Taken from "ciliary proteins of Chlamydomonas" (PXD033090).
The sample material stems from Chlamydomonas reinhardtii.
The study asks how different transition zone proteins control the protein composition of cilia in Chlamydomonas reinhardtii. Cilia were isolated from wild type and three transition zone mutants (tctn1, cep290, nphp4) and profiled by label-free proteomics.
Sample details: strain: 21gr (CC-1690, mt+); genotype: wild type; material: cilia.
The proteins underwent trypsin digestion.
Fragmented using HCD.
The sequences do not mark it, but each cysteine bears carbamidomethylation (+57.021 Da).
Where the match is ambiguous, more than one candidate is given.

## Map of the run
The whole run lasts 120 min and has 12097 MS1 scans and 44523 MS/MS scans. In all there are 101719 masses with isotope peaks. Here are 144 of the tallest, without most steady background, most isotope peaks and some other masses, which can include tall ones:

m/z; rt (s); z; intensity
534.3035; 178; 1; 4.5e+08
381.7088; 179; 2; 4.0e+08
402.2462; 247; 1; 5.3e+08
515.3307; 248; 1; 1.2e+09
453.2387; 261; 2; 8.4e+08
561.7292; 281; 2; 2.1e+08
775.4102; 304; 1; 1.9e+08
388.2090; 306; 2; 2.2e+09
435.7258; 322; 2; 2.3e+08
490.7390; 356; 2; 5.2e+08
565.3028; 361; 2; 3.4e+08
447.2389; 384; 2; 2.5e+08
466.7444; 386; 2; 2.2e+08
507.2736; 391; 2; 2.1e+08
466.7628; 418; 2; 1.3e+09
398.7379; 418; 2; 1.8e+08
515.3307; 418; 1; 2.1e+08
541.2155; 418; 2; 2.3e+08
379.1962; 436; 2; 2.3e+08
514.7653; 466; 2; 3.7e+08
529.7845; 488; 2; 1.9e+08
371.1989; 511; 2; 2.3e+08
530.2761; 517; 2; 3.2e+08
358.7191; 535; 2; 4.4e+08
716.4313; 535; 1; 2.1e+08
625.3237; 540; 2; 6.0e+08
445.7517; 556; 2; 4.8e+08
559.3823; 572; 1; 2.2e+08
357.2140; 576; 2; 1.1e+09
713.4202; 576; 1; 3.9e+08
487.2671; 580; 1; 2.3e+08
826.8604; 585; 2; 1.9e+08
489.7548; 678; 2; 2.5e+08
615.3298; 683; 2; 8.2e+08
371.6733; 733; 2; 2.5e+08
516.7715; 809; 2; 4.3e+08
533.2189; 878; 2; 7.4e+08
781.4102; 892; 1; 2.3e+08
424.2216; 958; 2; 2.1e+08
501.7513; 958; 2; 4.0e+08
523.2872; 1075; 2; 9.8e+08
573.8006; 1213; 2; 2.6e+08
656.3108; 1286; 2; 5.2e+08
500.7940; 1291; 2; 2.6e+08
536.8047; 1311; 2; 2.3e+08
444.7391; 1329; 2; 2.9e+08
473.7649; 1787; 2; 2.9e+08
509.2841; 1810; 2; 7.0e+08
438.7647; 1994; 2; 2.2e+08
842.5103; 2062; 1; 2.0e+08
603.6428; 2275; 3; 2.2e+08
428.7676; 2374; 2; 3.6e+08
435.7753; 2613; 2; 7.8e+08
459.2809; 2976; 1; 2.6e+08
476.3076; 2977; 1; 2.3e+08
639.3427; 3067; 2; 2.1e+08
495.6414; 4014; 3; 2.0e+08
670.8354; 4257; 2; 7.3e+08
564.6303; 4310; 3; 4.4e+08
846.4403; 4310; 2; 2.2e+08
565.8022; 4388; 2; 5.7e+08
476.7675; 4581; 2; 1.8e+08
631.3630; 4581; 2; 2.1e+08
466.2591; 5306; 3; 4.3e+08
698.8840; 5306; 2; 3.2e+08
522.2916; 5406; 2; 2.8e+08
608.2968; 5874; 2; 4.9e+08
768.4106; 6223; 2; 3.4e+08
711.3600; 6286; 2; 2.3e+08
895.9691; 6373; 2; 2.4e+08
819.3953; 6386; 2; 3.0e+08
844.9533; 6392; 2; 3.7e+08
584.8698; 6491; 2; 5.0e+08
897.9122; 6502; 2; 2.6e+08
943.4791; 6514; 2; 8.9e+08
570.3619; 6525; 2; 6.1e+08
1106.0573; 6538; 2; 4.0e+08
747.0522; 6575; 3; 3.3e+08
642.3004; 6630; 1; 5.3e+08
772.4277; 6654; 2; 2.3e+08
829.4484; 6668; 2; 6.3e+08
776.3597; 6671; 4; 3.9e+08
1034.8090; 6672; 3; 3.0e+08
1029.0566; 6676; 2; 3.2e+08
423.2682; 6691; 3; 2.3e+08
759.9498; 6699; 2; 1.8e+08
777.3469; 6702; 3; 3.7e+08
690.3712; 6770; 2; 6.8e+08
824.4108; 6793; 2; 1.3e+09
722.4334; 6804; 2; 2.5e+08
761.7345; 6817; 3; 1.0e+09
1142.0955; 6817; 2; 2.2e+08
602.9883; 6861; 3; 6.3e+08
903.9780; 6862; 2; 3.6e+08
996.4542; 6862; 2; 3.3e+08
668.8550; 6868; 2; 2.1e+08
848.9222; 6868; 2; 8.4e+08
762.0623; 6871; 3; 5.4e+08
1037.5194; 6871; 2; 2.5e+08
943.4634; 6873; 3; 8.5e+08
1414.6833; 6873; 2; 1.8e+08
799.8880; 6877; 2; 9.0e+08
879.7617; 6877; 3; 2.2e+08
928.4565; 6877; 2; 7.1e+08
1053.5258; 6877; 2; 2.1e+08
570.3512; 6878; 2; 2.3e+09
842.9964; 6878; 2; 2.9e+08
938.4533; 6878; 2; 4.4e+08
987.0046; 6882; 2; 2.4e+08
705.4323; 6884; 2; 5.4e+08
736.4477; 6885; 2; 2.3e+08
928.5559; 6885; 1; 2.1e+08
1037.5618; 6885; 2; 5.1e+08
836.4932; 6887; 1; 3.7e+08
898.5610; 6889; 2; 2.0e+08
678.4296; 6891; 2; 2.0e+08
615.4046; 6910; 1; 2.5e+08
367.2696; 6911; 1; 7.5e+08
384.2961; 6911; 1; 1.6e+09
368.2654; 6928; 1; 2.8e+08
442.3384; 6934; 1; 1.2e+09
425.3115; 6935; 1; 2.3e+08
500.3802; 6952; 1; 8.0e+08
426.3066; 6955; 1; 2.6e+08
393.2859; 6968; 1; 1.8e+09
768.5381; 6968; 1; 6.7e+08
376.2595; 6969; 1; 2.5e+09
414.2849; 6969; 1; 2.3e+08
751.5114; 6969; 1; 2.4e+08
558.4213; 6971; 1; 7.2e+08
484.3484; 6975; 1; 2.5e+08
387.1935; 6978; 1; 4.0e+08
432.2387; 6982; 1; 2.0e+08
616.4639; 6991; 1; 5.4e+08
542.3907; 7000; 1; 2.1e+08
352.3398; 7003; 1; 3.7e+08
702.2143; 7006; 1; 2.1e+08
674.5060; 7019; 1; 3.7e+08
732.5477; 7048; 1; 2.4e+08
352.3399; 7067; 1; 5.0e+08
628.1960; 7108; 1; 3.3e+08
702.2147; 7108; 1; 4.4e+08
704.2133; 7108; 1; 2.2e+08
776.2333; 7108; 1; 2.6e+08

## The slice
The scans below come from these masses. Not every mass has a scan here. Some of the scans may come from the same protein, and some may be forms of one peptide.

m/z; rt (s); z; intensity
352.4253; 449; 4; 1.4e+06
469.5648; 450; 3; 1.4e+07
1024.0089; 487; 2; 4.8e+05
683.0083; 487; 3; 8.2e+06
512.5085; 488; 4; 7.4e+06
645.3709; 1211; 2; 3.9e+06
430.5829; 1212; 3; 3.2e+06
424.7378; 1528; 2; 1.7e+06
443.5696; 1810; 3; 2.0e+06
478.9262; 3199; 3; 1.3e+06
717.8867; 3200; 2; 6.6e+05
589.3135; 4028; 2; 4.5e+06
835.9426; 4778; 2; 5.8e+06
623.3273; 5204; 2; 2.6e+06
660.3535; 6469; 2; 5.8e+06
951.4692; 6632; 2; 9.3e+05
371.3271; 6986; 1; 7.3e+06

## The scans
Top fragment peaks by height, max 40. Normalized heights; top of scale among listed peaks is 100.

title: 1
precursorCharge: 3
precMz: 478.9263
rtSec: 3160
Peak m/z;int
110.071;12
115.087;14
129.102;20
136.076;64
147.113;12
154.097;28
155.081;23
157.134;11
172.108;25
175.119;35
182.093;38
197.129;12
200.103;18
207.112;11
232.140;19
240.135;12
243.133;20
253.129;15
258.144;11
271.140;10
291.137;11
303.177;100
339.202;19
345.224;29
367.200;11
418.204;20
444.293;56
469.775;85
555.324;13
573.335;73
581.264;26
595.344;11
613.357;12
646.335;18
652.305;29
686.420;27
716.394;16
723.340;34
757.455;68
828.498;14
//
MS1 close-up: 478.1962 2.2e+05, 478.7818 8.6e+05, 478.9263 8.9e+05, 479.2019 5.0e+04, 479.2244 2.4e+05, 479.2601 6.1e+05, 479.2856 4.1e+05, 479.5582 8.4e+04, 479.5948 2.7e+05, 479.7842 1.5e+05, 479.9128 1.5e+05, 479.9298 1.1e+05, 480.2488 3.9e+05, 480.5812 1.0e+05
Peptide: EKELLVAAYDQR 0.99
From: Uncharacterized protein (CHLRE_02g091900v5, A0A2K3E1D8)
Peaks accounted for:
| m/z | ion |
|---|---|
| 136.076 | immonium Y |
| 175.119 | y1 |
| 240.135 | b2-18 |
| 258.144 | b2 |
| 291.137 | y4^2 |
| 303.177 | y2 |
| 418.204 | y3 |
| 581.264 | y4 |
| 595.344 | b5-18 |
| 613.357 | b5 |
| 652.305 | y5 |
| 723.340 | y6 |

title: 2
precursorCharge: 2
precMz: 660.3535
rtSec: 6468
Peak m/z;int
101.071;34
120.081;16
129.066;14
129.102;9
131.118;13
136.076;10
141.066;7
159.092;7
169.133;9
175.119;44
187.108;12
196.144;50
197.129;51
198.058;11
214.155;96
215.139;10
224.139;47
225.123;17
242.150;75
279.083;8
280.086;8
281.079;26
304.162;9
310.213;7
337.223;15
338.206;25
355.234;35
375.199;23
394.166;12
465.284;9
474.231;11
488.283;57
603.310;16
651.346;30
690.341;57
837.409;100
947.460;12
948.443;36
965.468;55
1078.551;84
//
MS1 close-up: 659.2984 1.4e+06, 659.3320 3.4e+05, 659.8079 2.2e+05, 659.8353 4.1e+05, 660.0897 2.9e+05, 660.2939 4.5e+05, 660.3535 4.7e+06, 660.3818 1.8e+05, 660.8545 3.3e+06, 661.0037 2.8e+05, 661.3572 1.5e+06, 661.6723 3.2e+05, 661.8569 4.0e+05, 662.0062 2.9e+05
Peptide: QLLQFSDIAER 0.99
From: Uncharacterized protein (CHLRE_02g091900v5, A0A2K3E1D8)
Peaks accounted for:
| m/z | ion |
|---|---|
| 101.071 | a1 |
| 120.081 | immonium F |
| 175.119 | y1 |
| 214.155 | a2 |
| 224.139 | b2-18 |
| 225.123 | b2-17 |
| 242.150 | b2 |
| 304.162 | y2 |
| 337.223 | b3-18 |
| 338.206 | b3-17 |
| 355.234 | b3 |
| 375.199 | y3 |
| 465.284 | b4-18 |
| 474.231 | y8-18^2 |
| 488.283 | y4 |
| 603.310 | y5 |
| 651.346 | prec-18^2 |
| 690.341 | y6 |
| 837.409 | y7 |
| 947.460 | y8-18 |
| 948.443 | y8-17 |
| 965.468 | y8 |
| 1078.551 | y9 |

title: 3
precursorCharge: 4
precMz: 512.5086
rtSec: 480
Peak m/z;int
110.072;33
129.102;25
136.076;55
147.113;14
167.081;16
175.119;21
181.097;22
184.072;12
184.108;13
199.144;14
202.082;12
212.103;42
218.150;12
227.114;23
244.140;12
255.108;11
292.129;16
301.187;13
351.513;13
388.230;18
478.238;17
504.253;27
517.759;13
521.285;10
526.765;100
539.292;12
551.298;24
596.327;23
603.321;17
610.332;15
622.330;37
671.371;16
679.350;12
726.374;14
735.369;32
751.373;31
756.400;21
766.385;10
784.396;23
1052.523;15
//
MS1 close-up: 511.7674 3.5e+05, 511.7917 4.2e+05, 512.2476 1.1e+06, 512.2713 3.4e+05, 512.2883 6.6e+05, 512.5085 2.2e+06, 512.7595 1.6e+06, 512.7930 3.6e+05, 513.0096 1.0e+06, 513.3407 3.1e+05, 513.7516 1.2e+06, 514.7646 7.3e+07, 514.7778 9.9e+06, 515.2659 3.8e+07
Peptide: SRPPTASSPNPGTGHVNAGSR 0.90
From: Uncharacterized protein (CHLRE_02g091900v5, A0A2K3E1D8)
Peaks accounted for:
| m/z | ion |
|---|---|
| 110.072 | immonium H |
| 175.119 | y1 |
| 184.108 | int(PN-28) |
| 212.103 | int(PN) |
| 227.114 | b2-17 |
| 244.140 | b2 |
| 351.513 | y11^3 |
| 478.238 | y10^2 |
| 504.253 | y5 |
| 517.759 | y11-18^2 |
| 521.285 | b5-18 |
| 526.765 | y11^2 |
| 539.292 | b5 |
| 603.321 | y6 |
| 610.332 | b6 |
| 679.350 | b7-18 |
| 756.400 | a8 |
| 766.385 | b8-18 |
| 784.396 | b8 |
| 1052.523 | y11 |

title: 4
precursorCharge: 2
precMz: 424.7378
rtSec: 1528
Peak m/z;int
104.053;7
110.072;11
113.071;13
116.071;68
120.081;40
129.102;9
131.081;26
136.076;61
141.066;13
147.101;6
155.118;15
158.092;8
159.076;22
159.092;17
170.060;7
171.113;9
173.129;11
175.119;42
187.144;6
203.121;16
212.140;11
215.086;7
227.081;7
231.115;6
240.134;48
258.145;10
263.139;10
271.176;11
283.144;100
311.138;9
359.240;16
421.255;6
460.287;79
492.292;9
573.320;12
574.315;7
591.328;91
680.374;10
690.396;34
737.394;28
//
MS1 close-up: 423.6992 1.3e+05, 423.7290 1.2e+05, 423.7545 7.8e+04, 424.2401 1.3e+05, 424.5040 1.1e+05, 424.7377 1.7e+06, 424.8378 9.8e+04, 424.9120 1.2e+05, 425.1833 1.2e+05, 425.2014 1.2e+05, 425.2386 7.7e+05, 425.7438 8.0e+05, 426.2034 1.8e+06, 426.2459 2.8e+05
Peptide: GTVMTALR 0.99
From: Uncharacterized protein (CHLRE_02g091900v5, A0A2K3E1D8)
Peaks accounted for:
| m/z | ion |
|---|---|
| 104.053 | immonium M |
| 131.081 | a2 |
| 141.066 | b2-18 |
| 158.092 | y1-17 |
| 159.076 | b2 |
| 175.119 | y1 |
| 203.121 | int(VM-28) |
| 231.115 | int(VM) |
| 240.134 | b3-18 |
| 258.145 | b3 |
| 271.176 | y2-17 |
| 359.240 | y3 |
| 460.287 | y4 |
| 573.320 | y5-18 |
| 591.328 | y5 |
| 690.396 | y6 |

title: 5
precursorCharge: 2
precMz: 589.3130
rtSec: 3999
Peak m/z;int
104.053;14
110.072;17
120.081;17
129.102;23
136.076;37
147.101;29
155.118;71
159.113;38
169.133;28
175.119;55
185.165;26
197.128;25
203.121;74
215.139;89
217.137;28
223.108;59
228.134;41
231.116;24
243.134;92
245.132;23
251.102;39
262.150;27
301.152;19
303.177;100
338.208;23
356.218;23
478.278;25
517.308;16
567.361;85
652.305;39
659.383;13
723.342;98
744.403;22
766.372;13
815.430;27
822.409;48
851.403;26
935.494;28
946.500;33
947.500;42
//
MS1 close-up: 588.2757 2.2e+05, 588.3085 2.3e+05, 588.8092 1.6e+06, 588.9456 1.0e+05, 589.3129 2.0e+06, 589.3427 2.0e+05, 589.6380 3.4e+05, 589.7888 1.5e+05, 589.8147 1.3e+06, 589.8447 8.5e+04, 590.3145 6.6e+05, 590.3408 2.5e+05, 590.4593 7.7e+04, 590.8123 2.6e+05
Relative to scan 1, this peptide measures about 257.15 Da lighter. Recurring here: that scan's y1, y2, y5 and y6. Moved by the same mass: scan 1's b5 to 356.218 (b3 here).
Peptide: ELLVAAYDQR 0.99
From: Uncharacterized protein (CHLRE_02g091900v5, A0A2K3E1D8)
Peaks accounted for:
| m/z | ion |
|---|---|
| 136.076 | immonium Y |
| 175.119 | y1 |
| 215.139 | a2 |
| 243.134 | b2 |
| 303.177 | y2 |
| 338.208 | b3-18 |
| 356.218 | b3 |
| 652.305 | y5 |
| 723.342 | y6 |
| 822.409 | y7 |
| 935.494 | y8 |

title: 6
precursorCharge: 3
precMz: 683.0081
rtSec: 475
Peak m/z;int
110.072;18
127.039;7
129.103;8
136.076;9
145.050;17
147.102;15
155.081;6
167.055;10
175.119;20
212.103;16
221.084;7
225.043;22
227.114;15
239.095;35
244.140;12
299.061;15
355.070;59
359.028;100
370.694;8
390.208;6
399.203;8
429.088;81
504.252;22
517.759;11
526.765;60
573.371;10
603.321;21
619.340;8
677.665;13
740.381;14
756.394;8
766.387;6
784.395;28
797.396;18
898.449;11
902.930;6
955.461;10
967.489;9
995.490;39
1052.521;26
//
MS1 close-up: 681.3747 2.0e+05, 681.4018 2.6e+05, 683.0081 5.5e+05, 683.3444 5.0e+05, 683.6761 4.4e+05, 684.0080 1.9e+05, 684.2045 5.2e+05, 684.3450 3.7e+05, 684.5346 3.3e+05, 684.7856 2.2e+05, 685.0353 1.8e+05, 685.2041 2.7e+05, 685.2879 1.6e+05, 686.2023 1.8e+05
Same neutral mass as scan 3, in a different charge state and at about the same time. Shared peaks include that scan's b2, b8, y1, y5, y6, y11 and y11^2.
Peptide: SRPPTASSPNPGTGHVNAGSR 0.99
From: Uncharacterized protein (CHLRE_02g091900v5, A0A2K3E1D8)
Peaks accounted for:
| m/z | ion |
|---|---|
| 110.072 | immonium H |
| 155.081 | int(PG) |
| 175.119 | y1 |
| 212.103 | int(PN) |
| 227.114 | b2-17 |
| 244.140 | b2 |
| 370.694 | y7^2 |
| 390.208 | y4 |
| 399.203 | y8^2 |
| 504.252 | y5 |
| 517.759 | y11-18^2 |
| 526.765 | y11^2 |
| 603.321 | y6 |
| 740.381 | y7 |
| 756.394 | a8 |
| 766.387 | b8-18 |
| 784.395 | b8 |
| 797.396 | y8 |
| 898.449 | y9 |
| 955.461 | y10 |
| 967.489 | a10 |
| 995.490 | b10 |
| 1052.521 | y11 |

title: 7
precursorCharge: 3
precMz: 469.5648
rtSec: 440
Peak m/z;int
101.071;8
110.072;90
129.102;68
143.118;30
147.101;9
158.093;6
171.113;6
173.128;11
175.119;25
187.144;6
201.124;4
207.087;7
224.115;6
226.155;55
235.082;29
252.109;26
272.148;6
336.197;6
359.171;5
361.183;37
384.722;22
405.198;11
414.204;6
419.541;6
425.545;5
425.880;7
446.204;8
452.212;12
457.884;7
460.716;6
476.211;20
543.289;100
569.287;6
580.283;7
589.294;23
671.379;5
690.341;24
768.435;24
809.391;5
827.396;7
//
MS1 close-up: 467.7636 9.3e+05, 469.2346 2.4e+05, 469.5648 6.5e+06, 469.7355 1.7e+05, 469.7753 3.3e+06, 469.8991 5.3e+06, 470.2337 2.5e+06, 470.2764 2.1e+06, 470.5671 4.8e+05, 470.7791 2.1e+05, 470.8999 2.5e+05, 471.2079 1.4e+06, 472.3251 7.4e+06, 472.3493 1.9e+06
Peptide: NHSLQHTLDGER 0.99
From: Uncharacterized protein (CHLRE_02g091900v5, A0A2K3E1D8)
Peaks accounted for:
| m/z | ion |
|---|---|
| 101.071 | immonium Q |
| 110.072 | immonium H |
| 158.093 | y1-17 |
| 173.128 | int(SL-28) |
| 175.119 | y1 |
| 201.124 | int(SL) |
| 224.115 | a2 |
| 235.082 | b2-17 |
| 252.109 | b2 |
| 359.171 | b6^2 |
| 361.183 | y3 |
| 405.198 | y7-18^2 |
| 414.204 | y7^2 |
| 476.211 | y4 |
| 569.287 | y10-18^2 |
| 580.283 | b5 |
| 589.294 | y5 |
| 690.341 | y6 |
| 809.391 | y7-18 |
| 827.396 | y7 |

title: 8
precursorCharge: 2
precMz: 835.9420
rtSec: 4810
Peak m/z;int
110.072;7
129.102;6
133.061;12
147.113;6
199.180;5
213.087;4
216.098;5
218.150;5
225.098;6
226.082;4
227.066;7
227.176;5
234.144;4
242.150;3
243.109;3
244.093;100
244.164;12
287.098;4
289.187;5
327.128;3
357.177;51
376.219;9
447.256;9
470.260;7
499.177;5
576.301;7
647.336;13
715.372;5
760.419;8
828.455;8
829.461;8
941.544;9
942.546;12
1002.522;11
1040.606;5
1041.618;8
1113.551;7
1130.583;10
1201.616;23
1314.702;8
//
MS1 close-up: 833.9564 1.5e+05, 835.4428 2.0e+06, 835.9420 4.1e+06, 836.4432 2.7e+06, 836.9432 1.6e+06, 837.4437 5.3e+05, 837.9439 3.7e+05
Peptide: DQLLAQNQLAEASAAK 0.99
From: Uncharacterized protein (CHLRE_02g091900v5, A0A2K3E1D8)
Peaks accounted for:
| m/z | ion |
|---|---|
| 129.102 | y1-18 |
| 147.113 | y1 |
| 199.180 | int(LL-28) |
| 216.098 | a2 |
| 218.150 | y2 |
| 226.082 | b2-18 |
| 227.066 | b2-17 |
| 227.176 | int(LL) |
| 242.150 | int(QL) |
| 243.109 | int(QN) |
| 244.093 | b2 |
| 289.187 | y3 |
| 357.177 | b3 |
| 376.219 | y4 |
| 447.256 | y5 |
| 470.260 | b4 |
| 576.301 | y6 |
| 647.336 | y7 |
| 760.419 | y8 |
| 1002.522 | y10 |
| 1113.551 | y11-17 |
| 1130.583 | y11 |
| 1201.616 | y12 |
| 1314.702 | y13 |

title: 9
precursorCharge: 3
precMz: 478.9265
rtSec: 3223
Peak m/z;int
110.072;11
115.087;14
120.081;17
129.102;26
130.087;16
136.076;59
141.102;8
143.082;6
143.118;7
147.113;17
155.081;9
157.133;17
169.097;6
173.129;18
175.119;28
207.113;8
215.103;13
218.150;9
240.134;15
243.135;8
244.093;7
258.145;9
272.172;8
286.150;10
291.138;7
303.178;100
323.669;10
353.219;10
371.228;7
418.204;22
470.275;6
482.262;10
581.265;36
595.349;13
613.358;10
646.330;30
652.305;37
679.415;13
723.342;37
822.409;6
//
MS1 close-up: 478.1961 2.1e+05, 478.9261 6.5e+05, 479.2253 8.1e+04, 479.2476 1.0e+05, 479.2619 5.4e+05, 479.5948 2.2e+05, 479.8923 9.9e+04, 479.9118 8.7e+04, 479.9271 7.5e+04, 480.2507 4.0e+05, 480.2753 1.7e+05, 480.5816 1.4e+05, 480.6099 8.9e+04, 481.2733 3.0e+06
The same precursor as scan 1. Shared peaks include that scan's b5, y1, y2, y3, y4, y4^2, y5 and y6.
Peptide: EKELLVAAYDQR 0.95 / EKLELVAAYDQR 0.05
From: Uncharacterized protein (CHLRE_02g091900v5, A0A2K3E1D8)
Peaks accounted for under the best match:
| m/z | ion |
|---|---|
| 115.087 | int(AA-28) |
| 136.076 | immonium Y |
| 143.082 | int(AA) |
| 175.119 | y1 |
| 240.134 | b2-18 |
| 243.135 | int(EL) |
| 244.093 | int(DQ) |
| 258.145 | b2 |
| 286.150 | y2-17 |
| 291.138 | y4^2 |
| 303.178 | y2 |
| 353.219 | int(KEL-18) |
| 371.228 | int(KEL) |
| 418.204 | y3 |
| 482.262 | b4-18 |
| 581.265 | y4 |
| 595.349 | b5-18 |
| 613.358 | b5 |
| 652.305 | y5 |
| 723.342 | y6 |
| 822.409 | y7 |

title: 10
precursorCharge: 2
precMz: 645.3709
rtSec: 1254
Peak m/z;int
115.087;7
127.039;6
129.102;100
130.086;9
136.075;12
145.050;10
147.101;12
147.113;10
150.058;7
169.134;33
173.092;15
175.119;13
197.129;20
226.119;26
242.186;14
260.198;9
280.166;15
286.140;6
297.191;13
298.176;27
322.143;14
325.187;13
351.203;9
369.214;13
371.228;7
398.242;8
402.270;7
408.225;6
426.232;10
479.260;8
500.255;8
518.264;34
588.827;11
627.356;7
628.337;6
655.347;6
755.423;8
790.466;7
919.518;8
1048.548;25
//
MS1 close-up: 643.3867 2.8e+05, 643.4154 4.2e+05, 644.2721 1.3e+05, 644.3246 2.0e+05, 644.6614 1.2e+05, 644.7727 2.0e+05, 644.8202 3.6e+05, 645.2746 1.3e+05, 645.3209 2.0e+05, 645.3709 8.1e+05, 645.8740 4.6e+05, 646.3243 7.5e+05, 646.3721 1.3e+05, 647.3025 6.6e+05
Peptide: LKEESTTVAALK 0.99
From: Uncharacterized protein (CHLRE_02g091900v5, A0A2K3E1D8)
Peaks accounted for:
| m/z | ion |
|---|---|
| 129.102 | y1-18 |
| 130.086 | y1-17 |
| 147.113 | y1 |
| 242.186 | b2 |
| 260.198 | y2 |
| 371.228 | b3 |
| 402.270 | y4 |
| 588.827 | y11^2 |
| 790.466 | y8 |
| 1048.548 | y10 |

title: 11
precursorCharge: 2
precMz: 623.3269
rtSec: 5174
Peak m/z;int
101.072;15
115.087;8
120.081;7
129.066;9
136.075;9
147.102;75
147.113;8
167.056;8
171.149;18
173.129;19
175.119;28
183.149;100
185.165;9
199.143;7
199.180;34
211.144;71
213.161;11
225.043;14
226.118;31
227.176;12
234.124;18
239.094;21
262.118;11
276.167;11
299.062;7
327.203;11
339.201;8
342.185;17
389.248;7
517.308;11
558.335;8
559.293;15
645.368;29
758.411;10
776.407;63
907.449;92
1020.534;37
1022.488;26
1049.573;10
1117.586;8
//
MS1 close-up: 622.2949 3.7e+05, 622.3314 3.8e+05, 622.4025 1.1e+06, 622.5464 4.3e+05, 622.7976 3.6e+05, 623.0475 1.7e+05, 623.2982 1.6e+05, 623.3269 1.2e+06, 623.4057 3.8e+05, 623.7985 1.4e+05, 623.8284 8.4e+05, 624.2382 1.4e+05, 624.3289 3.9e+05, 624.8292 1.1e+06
Peptide: GAPLMMQQLTR 0.99
From: Uncharacterized protein (CHLRE_02g091900v5, A0A2K3E1D8)
Peaks accounted for:
| m/z | ion |
|---|---|
| 101.072 | a2 |
| 129.066 | b2 |
| 175.119 | y1 |
| 183.149 | int(PL-28) |
| 211.144 | int(PL) |
| 226.118 | b3 |
| 276.167 | y2 |
| 339.201 | b4 |
| 342.185 | int(PLM) |
| 389.248 | y3 |
| 517.308 | y4 |
| 559.293 | y9^2 |
| 645.368 | y5 |
| 776.407 | y6 |
| 907.449 | y7 |
| 1020.534 | y8 |
| 1117.586 | y9 |

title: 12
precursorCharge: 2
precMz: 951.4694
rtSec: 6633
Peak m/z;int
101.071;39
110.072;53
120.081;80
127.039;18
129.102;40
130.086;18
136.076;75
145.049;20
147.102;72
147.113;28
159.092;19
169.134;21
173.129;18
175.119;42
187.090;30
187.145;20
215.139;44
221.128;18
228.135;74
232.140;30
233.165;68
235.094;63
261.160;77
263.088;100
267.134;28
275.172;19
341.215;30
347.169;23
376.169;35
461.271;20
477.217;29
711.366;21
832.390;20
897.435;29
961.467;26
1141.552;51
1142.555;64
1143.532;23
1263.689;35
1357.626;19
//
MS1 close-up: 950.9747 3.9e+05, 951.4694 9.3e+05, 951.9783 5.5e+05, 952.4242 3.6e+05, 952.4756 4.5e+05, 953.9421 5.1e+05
Peptide: LFVGQTN[Deamidated]PFGESYSVQK 0.95
From: Uncharacterized protein (CHLRE_02g091900v5, A0A2K3E1D8)
Peaks accounted for:
| m/z | ion |
|---|---|
| 101.071 | immonium Q |
| 120.081 | immonium F |
| 129.102 | y1-18 |
| 130.086 | y1-17 |
| 136.076 | immonium Y |
| 147.113 | y1 |
| 233.165 | a2 |
| 261.160 | b2 |
| 275.172 | y2 |
| 461.271 | y4 |
| 711.366 | y6 |
| 897.435 | y8 |
| 1141.552 | y10 |
| 1142.555 | y10+i |
| 1357.626 | y12 |

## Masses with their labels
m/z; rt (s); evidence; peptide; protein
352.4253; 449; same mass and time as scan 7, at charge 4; NHSLQHTLDGER; Uncharacterized protein (A0A2K3E1D8)
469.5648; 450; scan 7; NHSLQHTLDGER; Uncharacterized protein (A0A2K3E1D8)
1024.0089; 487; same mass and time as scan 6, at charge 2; SRPPTASSPNPGTGHVNAGSR; Uncharacterized protein (A0A2K3E1D8)
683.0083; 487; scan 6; SRPPTASSPNPGTGHVNAGSR; Uncharacterized protein (A0A2K3E1D8)
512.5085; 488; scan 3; SRPPTASSPNPGTGHVNAGSR; Uncharacterized protein (A0A2K3E1D8)
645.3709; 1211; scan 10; LKEESTTVAALK; Uncharacterized protein (A0A2K3E1D8)
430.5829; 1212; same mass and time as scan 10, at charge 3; LKEESTTVAALK; Uncharacterized protein (A0A2K3E1D8)
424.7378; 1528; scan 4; GTVMTALR; Uncharacterized protein (A0A2K3E1D8)
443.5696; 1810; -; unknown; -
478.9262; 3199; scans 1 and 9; EKELLVAAYDQR; Uncharacterized protein (A0A2K3E1D8)
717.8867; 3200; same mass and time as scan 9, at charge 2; EKELLVAAYDQR; Uncharacterized protein (A0A2K3E1D8)
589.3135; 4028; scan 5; ELLVAAYDQR; Uncharacterized protein (A0A2K3E1D8)
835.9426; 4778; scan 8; DQLLAQNQLAEASAAK; Uncharacterized protein (A0A2K3E1D8)
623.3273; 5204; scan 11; GAPLMMQQLTR; Uncharacterized protein (A0A2K3E1D8)
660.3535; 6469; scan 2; QLLQFSDIAER; Uncharacterized protein (A0A2K3E1D8)
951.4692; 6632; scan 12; LFVGQTN[Deamidated]PFGESYSVQK; Uncharacterized protein (A0A2K3E1D8)
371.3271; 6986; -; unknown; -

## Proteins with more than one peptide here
- Scans 1, 2, 3, 4, 5, 6, 7, 8, 9, 10, 11 and 12: 10 peptides of Uncharacterized protein (CHLRE_02g091900v5, A0A2K3E1D8). These scans cover residues 651-682, 689-704, 711-722, 765-784, 811-822, 824-834 and 858-874 of its 1109 residues.